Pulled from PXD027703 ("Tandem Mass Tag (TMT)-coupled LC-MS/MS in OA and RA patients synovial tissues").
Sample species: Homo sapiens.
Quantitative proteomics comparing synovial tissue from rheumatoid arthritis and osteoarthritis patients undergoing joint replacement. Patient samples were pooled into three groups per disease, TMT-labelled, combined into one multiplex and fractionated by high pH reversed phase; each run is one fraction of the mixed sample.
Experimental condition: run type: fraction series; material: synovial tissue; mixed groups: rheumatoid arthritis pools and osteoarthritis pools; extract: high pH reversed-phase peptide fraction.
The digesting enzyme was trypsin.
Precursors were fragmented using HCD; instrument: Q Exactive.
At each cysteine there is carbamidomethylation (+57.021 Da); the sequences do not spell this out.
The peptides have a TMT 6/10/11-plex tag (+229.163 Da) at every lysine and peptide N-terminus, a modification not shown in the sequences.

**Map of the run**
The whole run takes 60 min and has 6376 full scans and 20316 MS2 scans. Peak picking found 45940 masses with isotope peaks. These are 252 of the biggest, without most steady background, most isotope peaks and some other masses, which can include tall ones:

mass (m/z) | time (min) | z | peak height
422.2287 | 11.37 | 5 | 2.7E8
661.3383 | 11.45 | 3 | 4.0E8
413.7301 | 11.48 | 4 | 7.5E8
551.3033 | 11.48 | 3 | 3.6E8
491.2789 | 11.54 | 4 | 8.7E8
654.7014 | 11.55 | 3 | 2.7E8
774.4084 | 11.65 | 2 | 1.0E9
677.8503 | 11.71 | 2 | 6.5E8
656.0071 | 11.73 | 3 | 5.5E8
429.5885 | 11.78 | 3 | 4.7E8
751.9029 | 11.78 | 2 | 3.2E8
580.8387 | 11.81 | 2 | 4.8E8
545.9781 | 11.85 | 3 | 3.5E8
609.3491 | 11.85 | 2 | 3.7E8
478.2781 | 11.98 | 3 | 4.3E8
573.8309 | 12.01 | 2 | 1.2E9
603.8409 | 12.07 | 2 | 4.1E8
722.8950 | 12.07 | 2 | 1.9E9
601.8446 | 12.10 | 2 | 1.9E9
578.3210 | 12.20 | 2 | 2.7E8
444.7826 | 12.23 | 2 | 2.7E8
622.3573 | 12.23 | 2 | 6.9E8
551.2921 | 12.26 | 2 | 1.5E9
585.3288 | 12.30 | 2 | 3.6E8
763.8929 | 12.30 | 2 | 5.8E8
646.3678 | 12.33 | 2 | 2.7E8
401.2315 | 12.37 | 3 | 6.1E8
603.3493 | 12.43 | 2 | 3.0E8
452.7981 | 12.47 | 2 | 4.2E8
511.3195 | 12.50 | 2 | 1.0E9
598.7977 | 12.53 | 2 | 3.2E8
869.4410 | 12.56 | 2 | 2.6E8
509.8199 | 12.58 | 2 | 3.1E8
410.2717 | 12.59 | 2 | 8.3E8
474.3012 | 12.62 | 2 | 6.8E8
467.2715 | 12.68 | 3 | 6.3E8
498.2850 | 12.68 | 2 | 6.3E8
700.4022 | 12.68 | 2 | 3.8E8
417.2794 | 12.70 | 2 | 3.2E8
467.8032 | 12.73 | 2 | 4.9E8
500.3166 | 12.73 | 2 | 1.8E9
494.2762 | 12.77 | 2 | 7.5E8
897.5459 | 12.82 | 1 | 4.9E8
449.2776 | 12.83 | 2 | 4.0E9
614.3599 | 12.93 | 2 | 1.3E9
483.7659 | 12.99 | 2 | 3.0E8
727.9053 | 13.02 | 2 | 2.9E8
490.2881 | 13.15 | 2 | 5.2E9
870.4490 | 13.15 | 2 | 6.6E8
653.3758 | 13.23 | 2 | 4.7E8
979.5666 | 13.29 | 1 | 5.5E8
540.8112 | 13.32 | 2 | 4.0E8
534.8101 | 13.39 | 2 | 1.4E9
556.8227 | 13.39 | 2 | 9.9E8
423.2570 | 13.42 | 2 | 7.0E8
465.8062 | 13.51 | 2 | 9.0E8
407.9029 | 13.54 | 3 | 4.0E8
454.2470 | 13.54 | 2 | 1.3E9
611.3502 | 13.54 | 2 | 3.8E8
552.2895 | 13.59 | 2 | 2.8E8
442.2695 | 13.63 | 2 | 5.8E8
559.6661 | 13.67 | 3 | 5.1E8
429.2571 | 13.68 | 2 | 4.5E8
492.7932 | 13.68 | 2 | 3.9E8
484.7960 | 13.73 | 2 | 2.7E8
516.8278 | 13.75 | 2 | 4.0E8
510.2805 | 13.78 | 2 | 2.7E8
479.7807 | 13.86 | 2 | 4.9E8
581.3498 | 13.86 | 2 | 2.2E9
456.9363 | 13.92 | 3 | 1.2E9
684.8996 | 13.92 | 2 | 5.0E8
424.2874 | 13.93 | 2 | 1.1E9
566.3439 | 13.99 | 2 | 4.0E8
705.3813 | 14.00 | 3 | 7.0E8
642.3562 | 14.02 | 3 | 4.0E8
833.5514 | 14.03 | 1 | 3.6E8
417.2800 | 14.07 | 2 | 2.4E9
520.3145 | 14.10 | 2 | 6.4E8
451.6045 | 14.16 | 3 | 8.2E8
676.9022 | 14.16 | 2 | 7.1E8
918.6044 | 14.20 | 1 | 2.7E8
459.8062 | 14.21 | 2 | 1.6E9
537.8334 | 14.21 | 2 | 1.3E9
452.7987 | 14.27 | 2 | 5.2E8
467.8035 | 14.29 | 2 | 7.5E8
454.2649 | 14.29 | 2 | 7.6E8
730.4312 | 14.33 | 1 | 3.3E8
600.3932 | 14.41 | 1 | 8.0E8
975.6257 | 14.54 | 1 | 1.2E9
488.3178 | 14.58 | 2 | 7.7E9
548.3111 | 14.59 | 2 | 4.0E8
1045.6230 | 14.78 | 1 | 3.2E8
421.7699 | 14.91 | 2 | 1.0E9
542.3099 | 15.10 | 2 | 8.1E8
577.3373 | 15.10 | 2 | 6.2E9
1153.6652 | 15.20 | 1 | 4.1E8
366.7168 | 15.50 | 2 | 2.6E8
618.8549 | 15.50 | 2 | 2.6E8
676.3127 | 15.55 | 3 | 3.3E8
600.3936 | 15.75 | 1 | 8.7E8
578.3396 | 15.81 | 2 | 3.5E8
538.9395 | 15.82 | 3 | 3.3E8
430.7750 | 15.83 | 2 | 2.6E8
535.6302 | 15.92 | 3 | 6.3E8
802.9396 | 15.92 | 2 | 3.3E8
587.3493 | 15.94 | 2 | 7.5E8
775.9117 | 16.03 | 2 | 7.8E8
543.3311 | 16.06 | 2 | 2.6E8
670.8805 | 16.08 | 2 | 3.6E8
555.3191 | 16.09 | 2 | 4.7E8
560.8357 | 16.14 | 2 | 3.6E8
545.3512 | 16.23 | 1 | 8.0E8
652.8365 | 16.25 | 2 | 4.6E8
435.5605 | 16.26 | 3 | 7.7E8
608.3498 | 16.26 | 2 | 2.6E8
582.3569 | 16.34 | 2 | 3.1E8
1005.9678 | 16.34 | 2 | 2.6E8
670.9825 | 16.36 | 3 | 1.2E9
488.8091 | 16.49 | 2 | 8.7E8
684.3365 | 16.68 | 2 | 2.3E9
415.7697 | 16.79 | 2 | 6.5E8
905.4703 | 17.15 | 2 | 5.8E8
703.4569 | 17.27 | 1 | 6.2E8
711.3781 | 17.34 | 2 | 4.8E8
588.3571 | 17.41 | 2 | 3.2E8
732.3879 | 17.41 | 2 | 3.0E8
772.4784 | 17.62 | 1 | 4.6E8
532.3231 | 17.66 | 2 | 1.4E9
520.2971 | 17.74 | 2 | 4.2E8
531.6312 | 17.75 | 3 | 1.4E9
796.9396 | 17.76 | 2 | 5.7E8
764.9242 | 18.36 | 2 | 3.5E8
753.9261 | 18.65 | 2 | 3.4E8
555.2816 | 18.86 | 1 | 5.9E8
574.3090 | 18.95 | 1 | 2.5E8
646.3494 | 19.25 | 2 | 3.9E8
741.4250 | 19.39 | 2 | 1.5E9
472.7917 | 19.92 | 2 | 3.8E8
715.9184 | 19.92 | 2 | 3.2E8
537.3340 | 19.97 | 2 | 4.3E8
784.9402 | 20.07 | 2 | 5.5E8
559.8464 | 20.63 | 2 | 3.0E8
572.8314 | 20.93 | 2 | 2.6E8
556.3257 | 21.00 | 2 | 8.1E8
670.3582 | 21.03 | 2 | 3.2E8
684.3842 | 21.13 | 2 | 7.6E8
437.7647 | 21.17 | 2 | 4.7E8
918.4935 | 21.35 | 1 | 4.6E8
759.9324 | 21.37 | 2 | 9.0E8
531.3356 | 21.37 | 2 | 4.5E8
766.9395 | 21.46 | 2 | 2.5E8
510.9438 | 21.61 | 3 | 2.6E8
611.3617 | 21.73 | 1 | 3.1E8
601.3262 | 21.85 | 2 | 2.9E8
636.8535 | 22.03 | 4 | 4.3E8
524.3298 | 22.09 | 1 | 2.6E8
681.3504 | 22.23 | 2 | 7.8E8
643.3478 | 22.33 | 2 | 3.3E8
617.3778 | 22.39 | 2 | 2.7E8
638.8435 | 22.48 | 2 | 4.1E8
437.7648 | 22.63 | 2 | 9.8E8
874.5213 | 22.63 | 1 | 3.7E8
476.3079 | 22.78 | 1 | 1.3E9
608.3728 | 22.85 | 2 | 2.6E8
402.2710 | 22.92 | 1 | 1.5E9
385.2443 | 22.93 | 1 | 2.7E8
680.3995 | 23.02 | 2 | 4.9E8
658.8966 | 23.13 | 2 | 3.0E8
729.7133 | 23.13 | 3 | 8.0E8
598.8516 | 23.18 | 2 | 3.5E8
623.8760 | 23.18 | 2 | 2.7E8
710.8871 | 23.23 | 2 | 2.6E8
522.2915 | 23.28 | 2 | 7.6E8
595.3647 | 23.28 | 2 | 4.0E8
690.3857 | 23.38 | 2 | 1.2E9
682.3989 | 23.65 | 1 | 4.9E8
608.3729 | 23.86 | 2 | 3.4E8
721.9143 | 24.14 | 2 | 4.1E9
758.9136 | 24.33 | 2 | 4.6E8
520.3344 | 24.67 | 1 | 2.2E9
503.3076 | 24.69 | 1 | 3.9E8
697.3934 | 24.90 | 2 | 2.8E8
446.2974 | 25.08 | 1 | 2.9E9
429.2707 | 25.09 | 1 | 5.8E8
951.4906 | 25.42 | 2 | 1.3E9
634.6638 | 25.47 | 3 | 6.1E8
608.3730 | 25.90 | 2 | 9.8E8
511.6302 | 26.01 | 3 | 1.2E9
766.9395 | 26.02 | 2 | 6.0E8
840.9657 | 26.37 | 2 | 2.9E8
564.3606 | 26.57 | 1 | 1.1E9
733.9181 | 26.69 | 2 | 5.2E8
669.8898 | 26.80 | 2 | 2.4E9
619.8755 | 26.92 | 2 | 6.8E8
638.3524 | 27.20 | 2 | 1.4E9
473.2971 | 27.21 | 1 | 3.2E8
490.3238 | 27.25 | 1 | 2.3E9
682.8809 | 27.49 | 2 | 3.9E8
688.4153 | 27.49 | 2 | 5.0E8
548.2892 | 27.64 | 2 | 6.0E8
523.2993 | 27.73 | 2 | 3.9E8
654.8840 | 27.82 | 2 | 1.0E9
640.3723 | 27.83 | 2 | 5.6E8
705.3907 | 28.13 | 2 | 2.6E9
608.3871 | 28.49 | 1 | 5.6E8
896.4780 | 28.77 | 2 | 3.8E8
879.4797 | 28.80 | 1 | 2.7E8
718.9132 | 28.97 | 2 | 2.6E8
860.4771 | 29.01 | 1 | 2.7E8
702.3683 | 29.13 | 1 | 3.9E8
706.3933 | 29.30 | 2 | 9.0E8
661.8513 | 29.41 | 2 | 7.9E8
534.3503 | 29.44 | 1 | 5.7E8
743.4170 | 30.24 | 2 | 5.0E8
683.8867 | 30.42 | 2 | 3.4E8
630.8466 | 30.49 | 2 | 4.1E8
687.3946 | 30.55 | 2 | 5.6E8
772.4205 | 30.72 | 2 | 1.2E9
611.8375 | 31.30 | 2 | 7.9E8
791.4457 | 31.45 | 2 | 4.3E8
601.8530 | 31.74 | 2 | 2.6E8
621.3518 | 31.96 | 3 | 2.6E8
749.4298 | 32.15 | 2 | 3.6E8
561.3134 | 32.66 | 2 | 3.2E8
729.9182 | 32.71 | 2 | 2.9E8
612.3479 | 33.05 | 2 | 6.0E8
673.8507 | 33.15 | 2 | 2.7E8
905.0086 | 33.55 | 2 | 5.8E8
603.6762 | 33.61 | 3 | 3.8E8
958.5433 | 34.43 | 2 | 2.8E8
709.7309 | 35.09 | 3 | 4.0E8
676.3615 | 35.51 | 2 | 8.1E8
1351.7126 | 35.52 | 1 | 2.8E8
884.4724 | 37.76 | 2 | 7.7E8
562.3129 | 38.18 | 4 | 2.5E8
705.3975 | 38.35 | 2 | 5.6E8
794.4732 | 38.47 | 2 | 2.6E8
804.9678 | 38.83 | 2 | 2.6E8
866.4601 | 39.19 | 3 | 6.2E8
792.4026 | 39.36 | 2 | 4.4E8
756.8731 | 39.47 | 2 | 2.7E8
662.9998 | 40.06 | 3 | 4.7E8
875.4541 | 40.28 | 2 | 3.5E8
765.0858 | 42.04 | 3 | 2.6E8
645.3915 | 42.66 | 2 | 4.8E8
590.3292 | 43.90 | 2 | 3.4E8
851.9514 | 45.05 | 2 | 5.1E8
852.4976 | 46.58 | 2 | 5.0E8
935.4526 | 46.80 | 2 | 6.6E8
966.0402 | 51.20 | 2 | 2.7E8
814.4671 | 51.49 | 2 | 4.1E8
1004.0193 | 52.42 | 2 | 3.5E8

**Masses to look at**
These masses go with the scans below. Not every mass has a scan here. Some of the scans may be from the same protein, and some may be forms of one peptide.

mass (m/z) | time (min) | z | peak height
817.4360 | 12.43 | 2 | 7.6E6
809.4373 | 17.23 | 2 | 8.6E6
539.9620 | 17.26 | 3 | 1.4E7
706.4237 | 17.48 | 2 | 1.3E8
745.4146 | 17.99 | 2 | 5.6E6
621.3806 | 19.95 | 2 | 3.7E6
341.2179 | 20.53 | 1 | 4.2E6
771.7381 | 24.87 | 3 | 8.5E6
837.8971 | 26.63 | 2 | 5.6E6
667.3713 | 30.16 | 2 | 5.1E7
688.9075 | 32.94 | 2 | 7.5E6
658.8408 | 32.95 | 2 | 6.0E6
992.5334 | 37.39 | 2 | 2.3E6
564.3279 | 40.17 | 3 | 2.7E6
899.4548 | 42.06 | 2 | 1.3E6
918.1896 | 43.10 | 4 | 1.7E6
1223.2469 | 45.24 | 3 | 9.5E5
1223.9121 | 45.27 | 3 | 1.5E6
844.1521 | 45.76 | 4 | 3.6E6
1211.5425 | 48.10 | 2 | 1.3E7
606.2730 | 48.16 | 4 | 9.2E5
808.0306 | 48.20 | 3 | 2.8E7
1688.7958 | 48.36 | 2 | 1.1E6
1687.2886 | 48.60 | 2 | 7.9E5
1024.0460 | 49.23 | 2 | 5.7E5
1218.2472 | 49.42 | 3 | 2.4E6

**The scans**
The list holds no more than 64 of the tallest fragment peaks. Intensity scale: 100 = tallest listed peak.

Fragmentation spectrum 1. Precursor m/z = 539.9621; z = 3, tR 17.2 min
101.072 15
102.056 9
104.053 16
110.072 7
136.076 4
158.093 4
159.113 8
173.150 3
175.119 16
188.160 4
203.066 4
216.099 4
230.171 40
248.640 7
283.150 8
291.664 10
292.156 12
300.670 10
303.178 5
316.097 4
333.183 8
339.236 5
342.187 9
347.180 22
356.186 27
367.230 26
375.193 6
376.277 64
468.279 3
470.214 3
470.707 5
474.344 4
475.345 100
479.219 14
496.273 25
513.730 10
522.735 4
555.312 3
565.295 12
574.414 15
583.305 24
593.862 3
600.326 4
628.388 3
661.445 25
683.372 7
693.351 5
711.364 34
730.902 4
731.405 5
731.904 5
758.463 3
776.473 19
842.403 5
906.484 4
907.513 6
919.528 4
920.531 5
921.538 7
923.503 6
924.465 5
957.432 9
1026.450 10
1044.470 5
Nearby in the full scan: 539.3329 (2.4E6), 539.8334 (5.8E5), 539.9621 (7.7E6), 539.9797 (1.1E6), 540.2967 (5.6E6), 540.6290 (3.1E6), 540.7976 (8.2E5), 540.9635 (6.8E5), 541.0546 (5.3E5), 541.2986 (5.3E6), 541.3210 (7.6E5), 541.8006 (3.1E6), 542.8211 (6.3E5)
Interpretation: HESQMDSVVK
Conf.: very high, 99%
Other contenders: none in contention
Interpreted peaks: 376.28 is y1+, 475.35 is y2+, 574.41 is y3+, 661.45 is y4+, 776.47 is y5+, 907.51 is y6+, 367.23 is b1+, 496.27 is b2+, 248.64 is b2++, 583.31 is b3+, 292.16 is b3++, 711.36 is b4+, 356.19 is b4++, 842.40 is b5+, 957.43 is b6+, 479.22 is b6++, 1044.47 is b7+, 522.74 is b7++, 758.46 is y5-H2O+, 565.30 is b3-H2O+, 283.15 is b3-H2O++, 693.35 is b4-H2O+, 347.18 is b4-H2O++, 470.21 is b6-H2O++, 470.71 is b6-NH3++, 1026.45 is b7-H2O+, 513.73 is b7-H2O++, 339.24 is a1+, 468.28 is a2+, 555.31 is a3+, 683.37 is a4+, 203.07 is internal-DS, 216.10 is internal-SQ, 101.07 is imm. Q, 102.06 is imm. E, 104.05 is imm. M, 110.07 is imm. H, 230.17 is cleaved tag

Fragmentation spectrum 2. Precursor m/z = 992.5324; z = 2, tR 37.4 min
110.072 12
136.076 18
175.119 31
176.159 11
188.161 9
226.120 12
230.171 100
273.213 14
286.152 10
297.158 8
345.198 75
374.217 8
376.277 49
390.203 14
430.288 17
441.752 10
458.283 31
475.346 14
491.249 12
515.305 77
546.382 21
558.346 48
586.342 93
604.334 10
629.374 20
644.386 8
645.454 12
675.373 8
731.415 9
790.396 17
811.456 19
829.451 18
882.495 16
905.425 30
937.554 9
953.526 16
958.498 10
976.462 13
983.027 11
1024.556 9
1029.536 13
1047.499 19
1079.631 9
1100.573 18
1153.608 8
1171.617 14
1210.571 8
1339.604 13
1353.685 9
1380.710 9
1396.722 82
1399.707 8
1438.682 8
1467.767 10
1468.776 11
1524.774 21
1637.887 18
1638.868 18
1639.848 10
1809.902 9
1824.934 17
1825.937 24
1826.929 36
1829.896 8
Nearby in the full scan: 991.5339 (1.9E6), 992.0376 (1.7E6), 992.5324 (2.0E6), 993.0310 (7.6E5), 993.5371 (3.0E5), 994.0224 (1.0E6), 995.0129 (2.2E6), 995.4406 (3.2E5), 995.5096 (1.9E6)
Interpretation: CTLADDAAYEVAVK
Conf.: very high, 99%
Other contenders: none in contention
Interpreted peaks: 376.28 is y1+, 475.35 is y2+, 546.38 is y3+, 645.45 is y4+, 937.55 is y6+, 1079.63 is y8+, 1380.71 is y11+, 390.20 is b1+, 491.25 is b2+, 604.33 is b3+, 675.37 is b4+, 790.40 is b5+, 905.43 is b6+, 976.46 is b7+, 1047.50 is b8+, 1210.57 is b9+, 1339.60 is b10+, 1438.68 is b11+, 136.08 is imm. Y, 230.17 is cleaved tag
Likely co-fragmented peptide: DLGAPQAAAEAELAAAQR (2+, m/z 991.54): 175.12 is y1+, 374.22 is y3+, 458.28 is b2+, 515.31 is b3+, 586.34 is b4+, 629.37 is y6+, 811.46 is b6+, 829.45 is y8+, 882.50 is b7+, 953.53 is b8+, 958.50 is y9+, 1029.54 is y10+, 1100.57 is y11+, 1153.61 is b10+, 1353.69 is b12+, 1396.72 is y14+, 1524.77 is y16+

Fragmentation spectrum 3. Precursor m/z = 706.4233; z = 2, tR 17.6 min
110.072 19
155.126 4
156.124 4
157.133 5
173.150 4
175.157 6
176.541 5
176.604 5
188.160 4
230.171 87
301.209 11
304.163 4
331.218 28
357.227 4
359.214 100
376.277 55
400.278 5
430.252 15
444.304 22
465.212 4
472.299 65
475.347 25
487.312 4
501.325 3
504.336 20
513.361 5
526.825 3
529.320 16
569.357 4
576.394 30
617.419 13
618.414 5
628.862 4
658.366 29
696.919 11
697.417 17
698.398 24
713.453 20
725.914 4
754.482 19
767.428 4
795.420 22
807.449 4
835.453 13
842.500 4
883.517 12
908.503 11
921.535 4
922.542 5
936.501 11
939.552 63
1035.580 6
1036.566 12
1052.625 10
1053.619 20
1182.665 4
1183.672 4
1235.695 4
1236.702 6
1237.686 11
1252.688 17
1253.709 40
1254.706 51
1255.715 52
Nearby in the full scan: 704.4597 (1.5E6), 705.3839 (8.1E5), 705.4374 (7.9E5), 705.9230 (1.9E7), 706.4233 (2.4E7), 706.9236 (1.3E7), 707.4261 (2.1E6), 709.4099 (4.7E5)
Interpretation: EAVEHLQK
Conf.: very high, 98%
Other contenders: none in contention
Interpreted peaks: 376.28 is y1+, 504.34 is y2+, 617.42 is y3+, 754.48 is y4+, 883.52 is y5+, 1053.62 is y7+, 359.21 is b1+, 430.25 is b2+, 529.32 is b3+, 658.37 is b4+, 795.42 is b5+, 908.50 is b6+, 1036.57 is b7+, 487.31 is y2-NH3+, 331.22 is a1+, 501.33 is a3+, 767.43 is a5+, 697.42 is precursor-H2O++, 110.07 is imm. H, 230.17 is cleaved tag

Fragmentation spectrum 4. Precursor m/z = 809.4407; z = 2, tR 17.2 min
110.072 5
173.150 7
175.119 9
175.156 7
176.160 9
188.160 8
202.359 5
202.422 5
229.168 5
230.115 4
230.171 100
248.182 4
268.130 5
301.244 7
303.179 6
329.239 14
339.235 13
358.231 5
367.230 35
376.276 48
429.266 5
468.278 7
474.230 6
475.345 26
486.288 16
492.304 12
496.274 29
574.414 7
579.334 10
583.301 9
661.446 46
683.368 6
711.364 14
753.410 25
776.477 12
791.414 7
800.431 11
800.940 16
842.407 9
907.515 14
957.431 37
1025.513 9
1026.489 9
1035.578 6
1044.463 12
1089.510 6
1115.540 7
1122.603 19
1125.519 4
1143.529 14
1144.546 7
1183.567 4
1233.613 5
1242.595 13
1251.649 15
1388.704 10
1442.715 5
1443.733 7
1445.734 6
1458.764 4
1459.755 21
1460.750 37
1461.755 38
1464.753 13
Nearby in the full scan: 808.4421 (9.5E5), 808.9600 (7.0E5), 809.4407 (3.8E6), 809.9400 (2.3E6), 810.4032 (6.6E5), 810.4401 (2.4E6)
The same neutral mass as scan 1, in a different charge state and at about the same time. Recurring here: that scan's b6+, b7+, y1+, y2+, y3+, y4+, y5+ and y6+.
Interpretation: HESQMDSVVK
Conf.: very high, 99%
Other contenders: none in contention
Interpreted peaks: 376.28 is y1+, 475.35 is y2+, 574.41 is y3+, 661.45 is y4+, 776.48 is y5+, 907.52 is y6+, 1035.58 is y7+, 1122.60 is y8+, 1251.65 is y9+, 367.23 is b1+, 496.27 is b2+, 583.30 is b3+, 711.36 is b4+, 842.41 is b5+, 957.43 is b6+, 1044.46 is b7+, 1143.53 is b8+, 1242.60 is b9+, 1125.52 is b8-H2O+, 339.24 is a1+, 468.28 is a2+, 683.37 is a4+, 1115.54 is a8+, 800.43 is precursor-H2O++, 110.07 is imm. H, 230.17 is cleaved tag, 800.94 is precursor-H2O++ iso1

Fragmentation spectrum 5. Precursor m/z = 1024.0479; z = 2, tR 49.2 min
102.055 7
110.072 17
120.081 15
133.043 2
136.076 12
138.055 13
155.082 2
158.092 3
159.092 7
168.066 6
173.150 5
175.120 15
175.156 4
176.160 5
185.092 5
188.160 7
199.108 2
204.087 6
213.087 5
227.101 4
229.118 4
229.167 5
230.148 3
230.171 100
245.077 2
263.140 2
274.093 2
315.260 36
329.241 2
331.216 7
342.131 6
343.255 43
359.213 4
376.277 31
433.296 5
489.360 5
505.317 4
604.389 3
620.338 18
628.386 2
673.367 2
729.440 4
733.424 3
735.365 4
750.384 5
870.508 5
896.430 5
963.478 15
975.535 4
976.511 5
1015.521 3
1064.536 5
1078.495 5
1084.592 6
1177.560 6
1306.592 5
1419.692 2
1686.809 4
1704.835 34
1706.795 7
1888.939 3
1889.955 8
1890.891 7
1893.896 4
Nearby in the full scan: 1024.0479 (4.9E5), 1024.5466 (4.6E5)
Interpretation: IPSTLEVDVEDVTASSR
Conf.: very high, 99%
Other contenders: none in contention
Interpreted peaks: 175.12 is y1+, 620.34 is y6+, 735.37 is y7+, 963.48 is y9+, 1078.50 is y10+, 1177.56 is y11+, 1306.59 is y12+, 1419.69 is y13+, 1704.84 is y16+, 343.26 is b1+, 628.39 is b4+, 870.51 is b6+, 1084.59 is b8+, 158.09 is y1-NH3+, 1686.81 is y16-H2O+, 315.26 is a1+, 1015.52 is precursor-NH3++, 102.06 is imm. E, 230.17 is cleaved tag

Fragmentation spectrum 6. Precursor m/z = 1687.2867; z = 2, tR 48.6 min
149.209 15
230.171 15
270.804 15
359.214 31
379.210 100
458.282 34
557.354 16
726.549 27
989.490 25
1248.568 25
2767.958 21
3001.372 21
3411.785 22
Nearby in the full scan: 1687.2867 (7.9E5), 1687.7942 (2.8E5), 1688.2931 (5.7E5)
Interpretation: EVVTSEDGSDCPEAM(ox)DLGTLSGIGTLDGFR
Conf.: low, 45%
Other contenders: EVVTSEDGSDCP(ox)EAMDLGTLSGIGTLDGFR, very low, 15%; another sequence or form, low, 40%
Too few site-determining ions to place the modification firmly.
Interpreted peaks, assuming the first: 379.21 is y3+, 359.21 is b1+, 458.28 is b2+, 557.35 is b3+, 989.49 is b7+, 1248.57 is b10+, 230.17 is cleaved tag

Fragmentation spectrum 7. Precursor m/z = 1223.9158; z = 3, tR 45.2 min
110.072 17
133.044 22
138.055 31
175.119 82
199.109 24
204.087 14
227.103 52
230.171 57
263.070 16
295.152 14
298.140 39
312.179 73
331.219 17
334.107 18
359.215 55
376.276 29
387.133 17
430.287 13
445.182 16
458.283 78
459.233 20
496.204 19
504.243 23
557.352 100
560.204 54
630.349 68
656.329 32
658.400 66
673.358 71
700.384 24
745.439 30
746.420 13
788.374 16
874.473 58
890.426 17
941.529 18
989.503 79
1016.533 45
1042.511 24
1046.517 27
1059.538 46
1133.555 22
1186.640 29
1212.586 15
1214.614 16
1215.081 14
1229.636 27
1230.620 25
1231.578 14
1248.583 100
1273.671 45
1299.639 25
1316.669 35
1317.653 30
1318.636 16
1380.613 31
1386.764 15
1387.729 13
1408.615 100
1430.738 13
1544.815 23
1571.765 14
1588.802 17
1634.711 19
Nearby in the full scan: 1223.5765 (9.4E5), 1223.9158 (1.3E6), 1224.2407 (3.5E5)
Interpretation: EVVTSEDGSDCPEAM(ox)DLGTLSGIGTLDGFRHR at M+3
Conf.: moderate, 75%
Other contenders: EVVTSEDGSDCP(ox)EAMDLGTLSGIGTLDGFRHR at M+3, very low, 10%
Too few site-determining ions to place the modification firmly.
Interpreted peaks, assuming the first: 175.12 is y1+, 312.18 is y2+, 359.22 is b1+, 458.28 is b2+, 557.35 is b3+, 658.40 is b4+, 745.44 is b5+, 874.47 is b6+, 989.50 is b7+, 1046.52 is b8+, 1133.56 is b9+, 1248.58 is b10+, 1408.62 is b11+, 1634.71 is b13+, 295.15 is y2-NH3+, 331.22 is a1+, 430.29 is a2+, 1380.61 is a11+, 199.11 is internal-PE-CO, 227.10 is internal-PE, 263.07 is internal-M(ox)D, 298.14 is internal-PEA, 334.11 is internal-AM(ox)D, 387.13 is internal-CPE, 560.20 is internal-PEAM(ox)D, 110.07 is imm. H, 133.04 is imm. C(cam), 230.17 is cleaved tag

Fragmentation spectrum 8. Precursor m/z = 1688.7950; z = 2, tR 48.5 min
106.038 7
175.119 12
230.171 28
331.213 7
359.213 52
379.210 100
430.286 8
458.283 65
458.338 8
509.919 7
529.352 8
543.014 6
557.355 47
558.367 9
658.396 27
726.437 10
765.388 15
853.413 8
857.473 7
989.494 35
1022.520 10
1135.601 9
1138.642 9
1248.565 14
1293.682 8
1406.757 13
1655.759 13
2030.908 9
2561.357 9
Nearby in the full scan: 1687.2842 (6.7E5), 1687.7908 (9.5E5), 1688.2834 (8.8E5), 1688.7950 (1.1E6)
Interpretation: EVVTSEDGSDCPEAM(ox)DLGTLSGIGTLDGFR at M+3
Conf.: moderate, 65%
Other contenders: EVVTSEDGSDCP(ox)EAMDLGTLSGIGTLDGFR at M+3, very low, 25%
Too few site-determining ions to place the modification firmly.
Interpreted peaks, assuming the first: 175.12 is y1+, 379.21 is y3+, 765.39 is y7+, 1022.52 is y10+, 1135.60 is y11+, 1293.68 is y13+, 1406.76 is y14+, 359.21 is b1+, 458.28 is b2+, 557.36 is b3+, 658.40 is b4+, 989.49 is b7+, 1248.57 is b10+, 331.21 is a1+, 430.29 is a2+, 529.35 is a3+, 230.17 is cleaved tag

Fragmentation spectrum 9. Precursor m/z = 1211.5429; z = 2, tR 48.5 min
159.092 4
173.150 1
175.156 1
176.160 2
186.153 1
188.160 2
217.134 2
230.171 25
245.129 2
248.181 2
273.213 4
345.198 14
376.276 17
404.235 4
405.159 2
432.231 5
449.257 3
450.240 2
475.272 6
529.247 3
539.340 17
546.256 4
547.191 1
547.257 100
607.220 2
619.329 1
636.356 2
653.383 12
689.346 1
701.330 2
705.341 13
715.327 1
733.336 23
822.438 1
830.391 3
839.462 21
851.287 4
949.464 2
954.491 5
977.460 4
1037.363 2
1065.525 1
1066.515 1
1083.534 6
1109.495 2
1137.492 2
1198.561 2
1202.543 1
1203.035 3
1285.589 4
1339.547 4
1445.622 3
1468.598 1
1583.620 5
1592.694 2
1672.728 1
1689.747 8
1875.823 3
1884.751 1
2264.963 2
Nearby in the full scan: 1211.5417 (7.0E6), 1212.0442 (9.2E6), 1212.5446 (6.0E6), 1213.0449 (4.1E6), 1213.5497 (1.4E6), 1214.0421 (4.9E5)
Interpretation: DSDWPFCSDEDWNYK
Conf.: very high, 99%
Other contenders: none in contention
Interpreted peaks: 376.28 is y1+, 539.34 is y2+, 653.38 is y3+, 839.46 is y4+, 954.49 is y5+, 1083.53 is y6+, 1198.56 is y7+, 1285.59 is y8+, 1445.62 is y9+, 1592.69 is y10+, 1689.75 is y11+, 1875.82 is y12+, 345.20 is b1+, 432.23 is b2+, 547.26 is b3+, 733.34 is b4+, 830.39 is b5+, 977.46 is b6+, 1137.49 is b7+, 1339.55 is b9+, 1468.60 is b10+, 1583.62 is b11+, 636.36 is y3-NH3+, 822.44 is y4-NH3+, 1065.53 is y6-H2O+, 1066.52 is y6-NH3+, 1672.73 is y11-NH3+, 529.25 is b3-H2O+, 715.33 is b4-H2O+, 404.24 is a2+, 705.34 is a4+, 949.46 is a6+, 1109.50 is a7+, 1202.54 is precursor-H2O++, 1203.04 is precursor-NH3++, 217.13 is internal-PF-CO, 245.13 is internal-PF, 405.16 is internal-PFC, 607.22 is internal-PFCSD, 159.09 is imm. W, 230.17 is cleaved tag

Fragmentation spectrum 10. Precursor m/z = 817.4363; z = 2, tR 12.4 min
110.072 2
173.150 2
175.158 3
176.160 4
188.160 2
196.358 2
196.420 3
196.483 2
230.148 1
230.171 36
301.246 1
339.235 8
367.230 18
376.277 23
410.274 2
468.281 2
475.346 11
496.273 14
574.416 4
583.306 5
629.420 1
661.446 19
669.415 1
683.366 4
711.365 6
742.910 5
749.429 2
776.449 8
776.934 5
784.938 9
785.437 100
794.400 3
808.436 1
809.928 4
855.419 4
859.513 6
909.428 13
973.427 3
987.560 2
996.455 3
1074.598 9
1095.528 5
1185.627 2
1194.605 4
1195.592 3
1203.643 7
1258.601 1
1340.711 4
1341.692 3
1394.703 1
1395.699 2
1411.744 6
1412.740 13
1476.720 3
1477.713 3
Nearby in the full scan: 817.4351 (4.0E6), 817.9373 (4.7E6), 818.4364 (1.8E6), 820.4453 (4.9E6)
Relative to scan 4, this peptide measures about 15.99 Da heavier. Recurring here: scan 4's b1+, b2+, b3+, b4+, y1+, y2+, y3+ and y4+. Moved by the same mass: that scan's b6+ to 973.43, b9+ to 1258.60.
Interpretation: HESQM(ox)DSVVK
Conf.: very high, 99%
Other contenders: none in contention
Interpreted peaks: 376.28 is y1+, 475.35 is y2+, 574.42 is y3+, 661.45 is y4+, 367.23 is b1+, 496.27 is b2+, 583.31 is b3+, 711.37 is b4+, 973.43 is b6+, 1258.60 is b9+, 859.51 is y6-CH4SO+, 1074.60 is y8-CH4SO+, 1203.64 is y9-CH4SO+, 794.40 is b5-CH4SO+, 909.43 is b6-CH4SO+, 996.46 is b7-CH4SO+, 1095.53 is b8-CH4SO+, 1194.61 is b9-CH4SO+, 339.24 is a1+, 468.28 is a2+, 683.37 is a4+, 785.44 is precursor-CH4SO++, 808.44 is precursor-H2O++, 110.07 is imm. H, 230.17 is cleaved tag

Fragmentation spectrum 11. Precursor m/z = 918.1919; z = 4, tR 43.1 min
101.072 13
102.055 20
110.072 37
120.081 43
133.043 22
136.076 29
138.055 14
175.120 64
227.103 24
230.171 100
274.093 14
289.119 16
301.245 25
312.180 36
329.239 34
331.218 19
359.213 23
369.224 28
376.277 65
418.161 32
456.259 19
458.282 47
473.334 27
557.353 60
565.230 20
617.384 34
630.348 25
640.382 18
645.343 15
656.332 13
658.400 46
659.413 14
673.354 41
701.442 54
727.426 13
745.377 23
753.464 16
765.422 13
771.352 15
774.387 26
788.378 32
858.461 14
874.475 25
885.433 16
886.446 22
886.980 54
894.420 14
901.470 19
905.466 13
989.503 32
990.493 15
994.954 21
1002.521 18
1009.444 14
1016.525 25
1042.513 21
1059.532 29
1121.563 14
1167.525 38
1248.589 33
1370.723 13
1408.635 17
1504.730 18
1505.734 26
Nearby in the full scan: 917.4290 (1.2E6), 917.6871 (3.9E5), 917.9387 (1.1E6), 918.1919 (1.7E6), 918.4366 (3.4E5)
Interpretation: EVVTSEDGSDCPEAM(ox)DLGTLSGIGTLDGFRHR at M+3
Conf.: moderate, 65%
Other contenders: EVVTSEDGSDCP(ox)EAMDLGTLSGIGTLDGFRHR at M+3, very low, 25%
Too few site-determining ions to place the modification firmly.
Interpreted peaks, assuming the first: 175.12 is y1+, 312.18 is y2+, 765.42 is y14++, 359.21 is b1+, 458.28 is b2+, 557.35 is b3+, 658.40 is b4+, 874.48 is b6+, 989.50 is b7+, 1248.59 is b10+, 1121.56 is y21-NH3++, 727.43 is b5-H2O+, 331.22 is a1+, 102.06 is imm. E, 110.07 is imm. H, 120.08 is imm. F, 133.04 is imm. C(cam), 230.17 is cleaved tag

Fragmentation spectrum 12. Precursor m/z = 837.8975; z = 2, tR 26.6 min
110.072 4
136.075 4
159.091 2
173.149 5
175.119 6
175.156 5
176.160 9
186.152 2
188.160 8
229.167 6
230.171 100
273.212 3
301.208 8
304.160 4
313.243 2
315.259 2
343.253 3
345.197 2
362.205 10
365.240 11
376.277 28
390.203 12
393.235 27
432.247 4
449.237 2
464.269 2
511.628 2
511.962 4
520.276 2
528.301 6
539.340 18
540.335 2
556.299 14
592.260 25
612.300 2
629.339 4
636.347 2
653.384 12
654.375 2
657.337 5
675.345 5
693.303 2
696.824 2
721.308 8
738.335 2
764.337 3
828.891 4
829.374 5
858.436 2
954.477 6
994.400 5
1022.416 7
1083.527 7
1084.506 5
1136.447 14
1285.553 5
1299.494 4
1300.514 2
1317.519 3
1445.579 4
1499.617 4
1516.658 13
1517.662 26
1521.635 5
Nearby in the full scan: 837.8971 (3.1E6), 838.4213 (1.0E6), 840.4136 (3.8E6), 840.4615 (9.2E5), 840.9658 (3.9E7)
Against scan 9, this peptide measures about 747.29 Da lighter. Recurring here: scan 9's y1+, y2+, y3+, y5+ and y6+. Shifted by that mass: scan 9's b7+ to 390.20 (b1+ here), b9+ to 592.26 (b3+ here), b10+ to 721.31 (b4+ here).
Interpretation: CSDEDWNYK
Conf.: very high, 98%
Other contenders: none in contention
Interpreted peaks: 376.28 is y1+, 539.34 is y2+, 653.38 is y3+, 954.48 is y5+, 1083.53 is y6+, 390.20 is b1+, 592.26 is b3+, 721.31 is b4+, 1022.42 is b6+, 1136.45 is b7+, 1299.49 is b8+, 636.35 is y3-NH3+, 362.21 is a1+, 449.24 is a2+, 828.89 is precursor-H2O++, 829.37 is precursor-NH3++, 136.08 is imm. Y, 159.09 is imm. W, 230.17 is cleaved tag

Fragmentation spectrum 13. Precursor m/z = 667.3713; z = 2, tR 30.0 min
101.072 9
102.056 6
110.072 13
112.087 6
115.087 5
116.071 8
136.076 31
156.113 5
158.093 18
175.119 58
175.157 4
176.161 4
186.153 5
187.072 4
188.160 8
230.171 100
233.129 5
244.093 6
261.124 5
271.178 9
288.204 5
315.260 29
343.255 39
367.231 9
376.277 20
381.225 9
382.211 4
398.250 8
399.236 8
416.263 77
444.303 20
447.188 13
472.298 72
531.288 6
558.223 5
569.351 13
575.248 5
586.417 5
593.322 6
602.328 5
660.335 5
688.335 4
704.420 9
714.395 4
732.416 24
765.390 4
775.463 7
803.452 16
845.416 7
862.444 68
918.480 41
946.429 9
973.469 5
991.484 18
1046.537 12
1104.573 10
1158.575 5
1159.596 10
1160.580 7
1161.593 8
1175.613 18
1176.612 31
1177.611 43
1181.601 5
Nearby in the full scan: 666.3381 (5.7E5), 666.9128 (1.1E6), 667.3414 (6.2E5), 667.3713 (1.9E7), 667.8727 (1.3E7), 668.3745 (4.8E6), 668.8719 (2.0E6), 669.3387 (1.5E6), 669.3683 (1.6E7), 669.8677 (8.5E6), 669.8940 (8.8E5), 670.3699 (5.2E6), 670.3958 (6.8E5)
Interpretation: LEPYADQLR
Conf.: very high, 99%
Other contenders: none in contention
Interpreted peaks: 175.12 is y1+, 288.20 is y2+, 416.26 is y3+, 531.29 is y4+, 602.33 is y5+, 765.39 is y6+, 862.44 is y7+, 991.48 is y8+, 343.26 is b1+, 472.30 is b2+, 569.35 is b3+, 732.42 is b4+, 803.45 is b5+, 918.48 is b6+, 1046.54 is b7+, 158.09 is y1-NH3+, 271.18 is y2-NH3+, 398.25 is y3-H2O+, 399.24 is y3-NH3+, 845.42 is y7-NH3+, 973.47 is y8-H2O+, 315.26 is a1+, 444.30 is a2+, 704.42 is a4+, 775.46 is a5+, 187.07 is internal-AD, 233.13 is internal-PY-CO, 244.09 is internal-DQ, 261.12 is internal-PY, 447.19 is internal-PYAD, 575.25 is internal-PYADQ, 688.34 is internal-PYADQL, 101.07 is imm. Q, 102.06 is imm. E, 112.09 is imm. R-NH3, 136.08 is imm. Y, 230.17 is cleaved tag

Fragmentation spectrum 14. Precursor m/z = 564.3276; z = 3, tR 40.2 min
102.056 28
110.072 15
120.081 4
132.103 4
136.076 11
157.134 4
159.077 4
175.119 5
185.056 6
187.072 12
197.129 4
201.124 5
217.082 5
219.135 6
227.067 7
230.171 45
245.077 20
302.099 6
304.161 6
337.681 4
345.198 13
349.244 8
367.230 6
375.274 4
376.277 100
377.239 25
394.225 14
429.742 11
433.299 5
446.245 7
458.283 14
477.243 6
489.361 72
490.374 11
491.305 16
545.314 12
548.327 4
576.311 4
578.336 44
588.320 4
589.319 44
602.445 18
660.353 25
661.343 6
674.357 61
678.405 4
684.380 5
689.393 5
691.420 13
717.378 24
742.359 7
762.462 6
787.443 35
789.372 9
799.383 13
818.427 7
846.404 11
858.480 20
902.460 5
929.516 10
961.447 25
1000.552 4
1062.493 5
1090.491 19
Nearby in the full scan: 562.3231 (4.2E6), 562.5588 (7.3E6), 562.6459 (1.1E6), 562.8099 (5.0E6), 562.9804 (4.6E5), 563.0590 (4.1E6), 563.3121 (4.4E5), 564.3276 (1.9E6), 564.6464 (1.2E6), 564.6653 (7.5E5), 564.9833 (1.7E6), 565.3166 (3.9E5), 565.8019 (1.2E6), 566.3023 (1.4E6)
Interpretation: SEVELAAALSDK
Conf.: very high, 99%
Other contenders: none in contention
Interpreted peaks: 376.28 is y1+, 491.31 is y2+, 578.34 is y3+, 691.42 is y4+, 762.46 is y5+, 446.25 is b2+, 545.31 is b3+, 674.36 is b4+, 787.44 is b5+, 858.48 is b6+, 929.52 is b7+, 1000.55 is b8+, 102.06 is imm. E, 230.17 is cleaved tag
Likely co-fragmented peptide: FPDAGEDELLK (3+, m/z 564.65): 489.36 is y2+, 589.32 is b3+, 602.45 is y3+, 660.35 is b4+, 717.38 is b5+, 961.45 is b7+, 1090.49 is b8+

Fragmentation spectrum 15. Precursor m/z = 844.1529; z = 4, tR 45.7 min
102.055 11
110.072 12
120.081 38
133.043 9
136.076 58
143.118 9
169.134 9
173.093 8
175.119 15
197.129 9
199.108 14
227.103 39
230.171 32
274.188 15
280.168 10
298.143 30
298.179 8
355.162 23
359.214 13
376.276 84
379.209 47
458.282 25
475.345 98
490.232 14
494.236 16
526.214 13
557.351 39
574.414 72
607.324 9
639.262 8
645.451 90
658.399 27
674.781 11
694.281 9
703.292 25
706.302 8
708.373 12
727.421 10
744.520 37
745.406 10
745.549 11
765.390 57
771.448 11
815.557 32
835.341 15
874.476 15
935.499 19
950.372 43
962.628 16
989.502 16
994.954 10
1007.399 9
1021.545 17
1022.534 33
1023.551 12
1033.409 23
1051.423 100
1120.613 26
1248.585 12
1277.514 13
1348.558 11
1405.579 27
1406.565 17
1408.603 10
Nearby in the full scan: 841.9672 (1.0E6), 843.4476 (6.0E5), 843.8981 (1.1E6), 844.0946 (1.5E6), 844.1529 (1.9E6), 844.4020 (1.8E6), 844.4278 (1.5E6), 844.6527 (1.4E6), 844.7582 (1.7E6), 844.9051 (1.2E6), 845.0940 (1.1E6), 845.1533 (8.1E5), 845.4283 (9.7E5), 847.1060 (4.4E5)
Interpretation: EVVTSEDGSDCPEAM(ox)DLGTLSGIGTLDGFR
Conf.: high, 90%
Other contenders: none in contention
Interpreted peaks: 175.12 is y1+, 379.21 is y3+, 494.24 is y4+, 607.32 is y5+, 708.37 is y6+, 765.39 is y7+, 935.50 is y9+, 1022.53 is y10+, 359.21 is b1+, 458.28 is b2+, 557.35 is b3+, 658.40 is b4+, 874.48 is b6+, 989.50 is b7+, 1248.59 is b10+, 1408.60 is b11+, 727.42 is b5-H2O+, 298.14 is internal-PEA, 102.06 is imm. E, 120.08 is imm. F, 133.04 is imm. C(cam), 230.17 is cleaved tag

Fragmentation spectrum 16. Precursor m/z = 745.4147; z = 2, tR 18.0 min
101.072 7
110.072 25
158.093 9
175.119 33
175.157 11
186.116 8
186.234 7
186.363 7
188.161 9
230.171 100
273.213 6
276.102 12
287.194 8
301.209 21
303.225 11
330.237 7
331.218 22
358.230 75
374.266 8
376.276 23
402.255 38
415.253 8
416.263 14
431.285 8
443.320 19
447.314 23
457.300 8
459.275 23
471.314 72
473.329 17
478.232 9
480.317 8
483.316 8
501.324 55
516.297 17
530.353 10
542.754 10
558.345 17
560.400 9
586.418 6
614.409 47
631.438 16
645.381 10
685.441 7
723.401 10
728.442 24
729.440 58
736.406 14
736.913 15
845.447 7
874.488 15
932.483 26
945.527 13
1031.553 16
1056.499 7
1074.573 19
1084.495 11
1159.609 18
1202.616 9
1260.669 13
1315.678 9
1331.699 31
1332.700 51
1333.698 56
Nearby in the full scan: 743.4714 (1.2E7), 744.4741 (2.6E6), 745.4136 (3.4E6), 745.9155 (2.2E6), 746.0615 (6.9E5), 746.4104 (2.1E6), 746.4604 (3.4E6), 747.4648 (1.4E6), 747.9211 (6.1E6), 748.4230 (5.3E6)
Interpretation: TQVSTQAEQLR
Conf.: very high, 99%
Other contenders: none in contention
Interpreted peaks: 175.12 is y1+, 416.26 is y3+, 845.45 is y7+, 932.48 is y8+, 1031.55 is y9+, 1159.61 is y10+, 331.22 is b1+, 459.28 is b2+, 558.35 is b3+, 645.38 is b4+, 874.49 is b6+, 945.53 is b7+, 1074.57 is b8+, 1202.62 is b9+, 158.09 is y1-NH3+, 303.23 is a1+, 431.29 is a2+, 530.35 is a3+, 736.41 is precursor-H2O++, 736.91 is precursor-NH3++, 101.07 is imm. Q, 230.17 is cleaved tag

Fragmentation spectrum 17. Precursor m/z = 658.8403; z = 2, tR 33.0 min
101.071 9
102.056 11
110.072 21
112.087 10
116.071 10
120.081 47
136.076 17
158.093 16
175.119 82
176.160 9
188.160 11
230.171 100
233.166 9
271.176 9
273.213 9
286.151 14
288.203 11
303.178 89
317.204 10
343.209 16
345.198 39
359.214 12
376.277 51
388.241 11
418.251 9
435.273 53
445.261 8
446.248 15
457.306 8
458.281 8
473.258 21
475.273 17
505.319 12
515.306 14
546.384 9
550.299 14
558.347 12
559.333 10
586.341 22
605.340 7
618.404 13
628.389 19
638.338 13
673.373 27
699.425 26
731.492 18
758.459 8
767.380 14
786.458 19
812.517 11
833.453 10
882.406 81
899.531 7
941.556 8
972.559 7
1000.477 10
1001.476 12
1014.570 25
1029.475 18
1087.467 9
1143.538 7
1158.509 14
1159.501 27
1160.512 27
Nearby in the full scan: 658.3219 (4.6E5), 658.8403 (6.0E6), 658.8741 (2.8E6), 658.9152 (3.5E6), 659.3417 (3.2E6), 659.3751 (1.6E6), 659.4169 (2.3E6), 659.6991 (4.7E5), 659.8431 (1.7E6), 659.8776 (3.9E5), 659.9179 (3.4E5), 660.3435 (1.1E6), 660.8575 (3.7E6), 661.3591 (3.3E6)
Interpretation: SASYEDFIR
Conf.: very high, 99%
Other contenders: none in contention
Interpreted peaks: 175.12 is y1+, 288.20 is y2+, 435.27 is y3+, 550.30 is y4+, 1000.48 is y8+, 317.20 is b1+, 388.24 is b2+, 475.27 is b3+, 638.34 is b4+, 767.38 is b5+, 882.41 is b6+, 1029.48 is b7+, 158.09 is y1-NH3+, 271.18 is y2-NH3+, 1001.48 is a7+, 102.06 is imm. E, 112.09 is imm. R-NH3, 120.08 is imm. F, 136.08 is imm. Y, 230.17 is cleaved tag

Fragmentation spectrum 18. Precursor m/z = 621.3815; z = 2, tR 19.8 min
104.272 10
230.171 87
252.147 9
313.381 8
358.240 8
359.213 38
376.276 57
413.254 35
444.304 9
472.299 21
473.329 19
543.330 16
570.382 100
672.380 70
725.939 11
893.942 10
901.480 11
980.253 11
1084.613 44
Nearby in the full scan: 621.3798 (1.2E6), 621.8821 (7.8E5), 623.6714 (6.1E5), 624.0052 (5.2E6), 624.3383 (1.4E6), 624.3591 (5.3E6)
Interpretation: EIAEPPK
Conf.: very high, 99%
Other contenders: none in contention
Interpreted peaks: 376.28 is y1+, 473.33 is y2+, 570.38 is y3+, 359.21 is b1+, 472.30 is b2+, 543.33 is b3+, 672.38 is b4+, 444.30 is a2+, 230.17 is cleaved tag

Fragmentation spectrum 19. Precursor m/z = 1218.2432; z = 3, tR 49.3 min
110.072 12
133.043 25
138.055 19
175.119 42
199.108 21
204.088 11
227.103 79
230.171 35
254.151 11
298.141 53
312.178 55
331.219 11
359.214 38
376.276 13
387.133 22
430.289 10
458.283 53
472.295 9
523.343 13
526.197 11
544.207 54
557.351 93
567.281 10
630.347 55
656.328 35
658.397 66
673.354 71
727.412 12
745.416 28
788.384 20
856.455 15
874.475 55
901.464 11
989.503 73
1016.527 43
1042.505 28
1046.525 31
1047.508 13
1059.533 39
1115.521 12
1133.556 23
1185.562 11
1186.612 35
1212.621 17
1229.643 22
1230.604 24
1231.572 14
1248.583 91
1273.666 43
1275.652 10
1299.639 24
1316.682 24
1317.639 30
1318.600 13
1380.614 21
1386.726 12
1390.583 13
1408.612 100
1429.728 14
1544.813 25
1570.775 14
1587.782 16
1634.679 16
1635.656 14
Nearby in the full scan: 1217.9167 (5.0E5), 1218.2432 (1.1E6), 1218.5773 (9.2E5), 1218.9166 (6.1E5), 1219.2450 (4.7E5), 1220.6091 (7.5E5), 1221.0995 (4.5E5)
Interpretation: EVVTSEDGSDCPEAMDLGTLSGIGTLDGFRHR at M+2
Conf.: high, 90%
Other contenders: none in contention
Interpreted peaks: 175.12 is y1+, 312.18 is y2+, 359.21 is b1+, 458.28 is b2+, 557.35 is b3+, 658.40 is b4+, 874.48 is b6+, 989.50 is b7+, 1046.53 is b8+, 1133.56 is b9+, 1248.58 is b10+, 1408.61 is b11+, 1380.61 is y26-NH3++, 331.22 is a1+, 430.29 is a2+, 199.11 is internal-PE-CO, 227.10 is internal-PE, 298.14 is internal-PEA, 387.13 is internal-CPE, 544.21 is internal-PEAMD, 110.07 is imm. H, 133.04 is imm. C(cam), 230.17 is cleaved tag

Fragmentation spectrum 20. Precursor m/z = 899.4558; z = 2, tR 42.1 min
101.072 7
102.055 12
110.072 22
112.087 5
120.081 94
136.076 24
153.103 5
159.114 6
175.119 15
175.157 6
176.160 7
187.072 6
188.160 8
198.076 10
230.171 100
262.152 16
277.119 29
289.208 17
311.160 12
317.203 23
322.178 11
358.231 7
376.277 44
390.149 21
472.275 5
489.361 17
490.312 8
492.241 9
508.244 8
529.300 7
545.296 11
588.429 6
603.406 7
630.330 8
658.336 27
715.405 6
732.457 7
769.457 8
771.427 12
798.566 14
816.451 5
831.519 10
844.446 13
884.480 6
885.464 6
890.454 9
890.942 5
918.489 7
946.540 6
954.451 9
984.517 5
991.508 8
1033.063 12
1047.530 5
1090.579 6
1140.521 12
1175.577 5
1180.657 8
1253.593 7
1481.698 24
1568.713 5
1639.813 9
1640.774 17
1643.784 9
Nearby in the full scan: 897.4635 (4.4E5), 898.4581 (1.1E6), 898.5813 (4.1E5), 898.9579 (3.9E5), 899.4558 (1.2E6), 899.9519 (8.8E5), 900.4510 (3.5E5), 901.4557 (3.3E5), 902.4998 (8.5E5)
Interpretation: SPMLGEFVSETESR
Conf.: very high, 99%
Other contenders: none in contention
Interpreted peaks: 175.12 is y1+, 262.15 is y2+, 492.24 is y4+, 954.45 is y8+, 1140.52 is y10+, 1253.59 is y11+, 1481.70 is y13+, 317.20 is b1+, 545.30 is b3+, 715.41 is b5+, 844.45 is b6+, 991.51 is b7+, 1090.58 is b8+, 289.21 is a1+, 816.45 is a6+, 890.45 is precursor-H2O++, 890.94 is precursor-NH3++, 102.06 is imm. E, 112.09 is imm. R-NH3, 120.08 is imm. F, 230.17 is cleaved tag

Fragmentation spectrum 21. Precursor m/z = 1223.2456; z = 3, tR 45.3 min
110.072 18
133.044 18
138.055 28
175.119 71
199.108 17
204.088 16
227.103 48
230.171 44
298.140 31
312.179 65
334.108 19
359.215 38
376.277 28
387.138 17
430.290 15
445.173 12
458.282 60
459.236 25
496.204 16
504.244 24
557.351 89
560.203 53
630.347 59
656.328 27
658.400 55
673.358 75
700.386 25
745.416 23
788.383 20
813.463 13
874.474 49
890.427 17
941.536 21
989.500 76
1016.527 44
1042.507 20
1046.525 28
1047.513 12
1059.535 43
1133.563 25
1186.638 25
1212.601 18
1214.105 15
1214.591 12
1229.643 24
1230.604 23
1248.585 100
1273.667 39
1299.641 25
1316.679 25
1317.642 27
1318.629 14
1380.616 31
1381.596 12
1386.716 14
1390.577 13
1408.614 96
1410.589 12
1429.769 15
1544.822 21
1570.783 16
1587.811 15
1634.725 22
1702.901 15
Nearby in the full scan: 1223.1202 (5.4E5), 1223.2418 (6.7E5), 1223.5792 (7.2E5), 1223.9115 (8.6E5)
Against scan 15, this peptide measures about 294.13 Da heavier. Recurring here: scan 15's b2+, b3+, b4+, b6+, b7+, b10+, b11+ and y1+. Shifted by that mass: that scan's y4+ to 788.38 (y6+ here), y7+ to 1059.54 (y9+ here), y9+ to 1229.64 (y11+ here), y10+ to 1316.68 (y12+ here).
Interpretation: EVVTSEDGSDCPEAM(ox)DLGTLSGIGTLDGFR(cit)HR
Conf.: moderate, 70%
Other contenders: EVVTSEDGSDCP(ox)EAMDLGTLSGIGTLDGFR(cit)HR, very low, 20%
Too few site-determining ions to place the modification firmly.
Interpreted peaks, assuming the first: 175.12 is y1+, 312.18 is y2+, 673.36 is y5+, 788.38 is y6+, 1059.54 is y9+, 1229.64 is y11+, 1316.68 is y12+, 1429.77 is y13+, 359.22 is b1+, 458.28 is b2+, 557.35 is b3+, 658.40 is b4+, 874.47 is b6+, 989.50 is b7+, 1046.53 is b8+, 1133.56 is b9+, 1248.59 is b10+, 1408.61 is b11+, 1634.73 is b13+, 656.33 is y5-NH3+, 1042.51 is y9-NH3+, 1299.64 is y12-NH3+, 430.29 is a2+, 1380.62 is a11+, 199.11 is internal-PE-CO, 227.10 is internal-PE, 298.14 is internal-PEA, 334.11 is internal-AM(ox)D, 560.20 is internal-PEAM(ox)D, 110.07 is imm. H, 133.04 is imm. C(cam), 230.17 is cleaved tag

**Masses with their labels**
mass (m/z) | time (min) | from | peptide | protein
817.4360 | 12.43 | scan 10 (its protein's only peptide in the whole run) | HESQM(ox)DSVVK | REEP5 (rests on one peptide)
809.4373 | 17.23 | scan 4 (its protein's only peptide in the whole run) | HESQMDSVVK | REEP5 (rests on one peptide)
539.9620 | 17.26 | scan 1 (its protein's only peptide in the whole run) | HESQMDSVVK | REEP5 (rests on one peptide)
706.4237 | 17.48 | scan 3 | EAVEHLQK | APOA4
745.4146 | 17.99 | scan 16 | TQVSTQAEQLR | APOA4
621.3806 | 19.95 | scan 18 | EIAEPPK | MYBPC2
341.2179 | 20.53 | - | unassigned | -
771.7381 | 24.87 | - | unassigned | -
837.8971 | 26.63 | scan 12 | CSDEDWNYK | FGA
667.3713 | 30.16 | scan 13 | LEPYADQLR | APOA4
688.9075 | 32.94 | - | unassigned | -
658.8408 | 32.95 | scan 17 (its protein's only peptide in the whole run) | SASYEDFIR | FNDC1 (rests on one peptide)
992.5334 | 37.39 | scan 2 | CTLADDAAYEVAVK | MYBPC2
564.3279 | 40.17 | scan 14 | SEVELAAALSDK | LMNB2
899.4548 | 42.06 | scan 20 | SPMLGEFVSETESR | FGA
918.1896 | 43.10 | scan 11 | EVVTSEDGSDCPEAM(ox)DLGTLSGIGTLDGFRHR at M+3 (site uncertain) | FGA
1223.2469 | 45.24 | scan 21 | EVVTSEDGSDCPEAM(ox)DLGTLSGIGTLDGFR(cit)HR (site uncertain) | FGA
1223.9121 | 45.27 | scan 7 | EVVTSEDGSDCPEAM(ox)DLGTLSGIGTLDGFRHR at M+3 (site uncertain) | FGA
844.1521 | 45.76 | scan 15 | EVVTSEDGSDCPEAM(ox)DLGTLSGIGTLDGFR | FGA
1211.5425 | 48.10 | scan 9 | DSDWPFCSDEDWNYK | FGA
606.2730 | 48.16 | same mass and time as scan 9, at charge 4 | DSDWPFCSDEDWNYK | FGA
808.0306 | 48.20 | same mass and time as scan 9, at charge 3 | DSDWPFCSDEDWNYK | FGA
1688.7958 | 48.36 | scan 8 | EVVTSEDGSDCPEAM(ox)DLGTLSGIGTLDGFR at M+3 (site uncertain) | FGA
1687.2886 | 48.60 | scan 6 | EVVTSEDGSDCPEAM(ox)DLGTLSGIGTLDGFR (only a guess) | FGA, if the peptide is right
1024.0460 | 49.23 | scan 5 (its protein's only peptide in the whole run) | IPSTLEVDVEDVTASSR | THEMIS2 (rests on one peptide)
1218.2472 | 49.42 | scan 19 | EVVTSEDGSDCPEAMDLGTLSGIGTLDGFRHR at M+2 | FGA

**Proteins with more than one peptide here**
- Scans 2 and 18: 2 peptides of Myosin-binding protein C, fast-type (MYBPC2, Q14324). These scans cover residues 318-331 and 833-839 of its 1141 residues.
- Scans 3, 13 and 16: 3 peptides of Apolipoprotein A-IV (APOA4, P06727). These scans cover residues 44-51 and 135-154 of its 396 residues.
- Scans 7, 8, 9, 11, 12, 15, 19, 20 and 21: 5 peptides of Fibrinogen alpha chain (FGA, P02671). These scans cover residues 49-63, 481-512 and 534-547 of its 866 residues. Scan 6 may belong here too.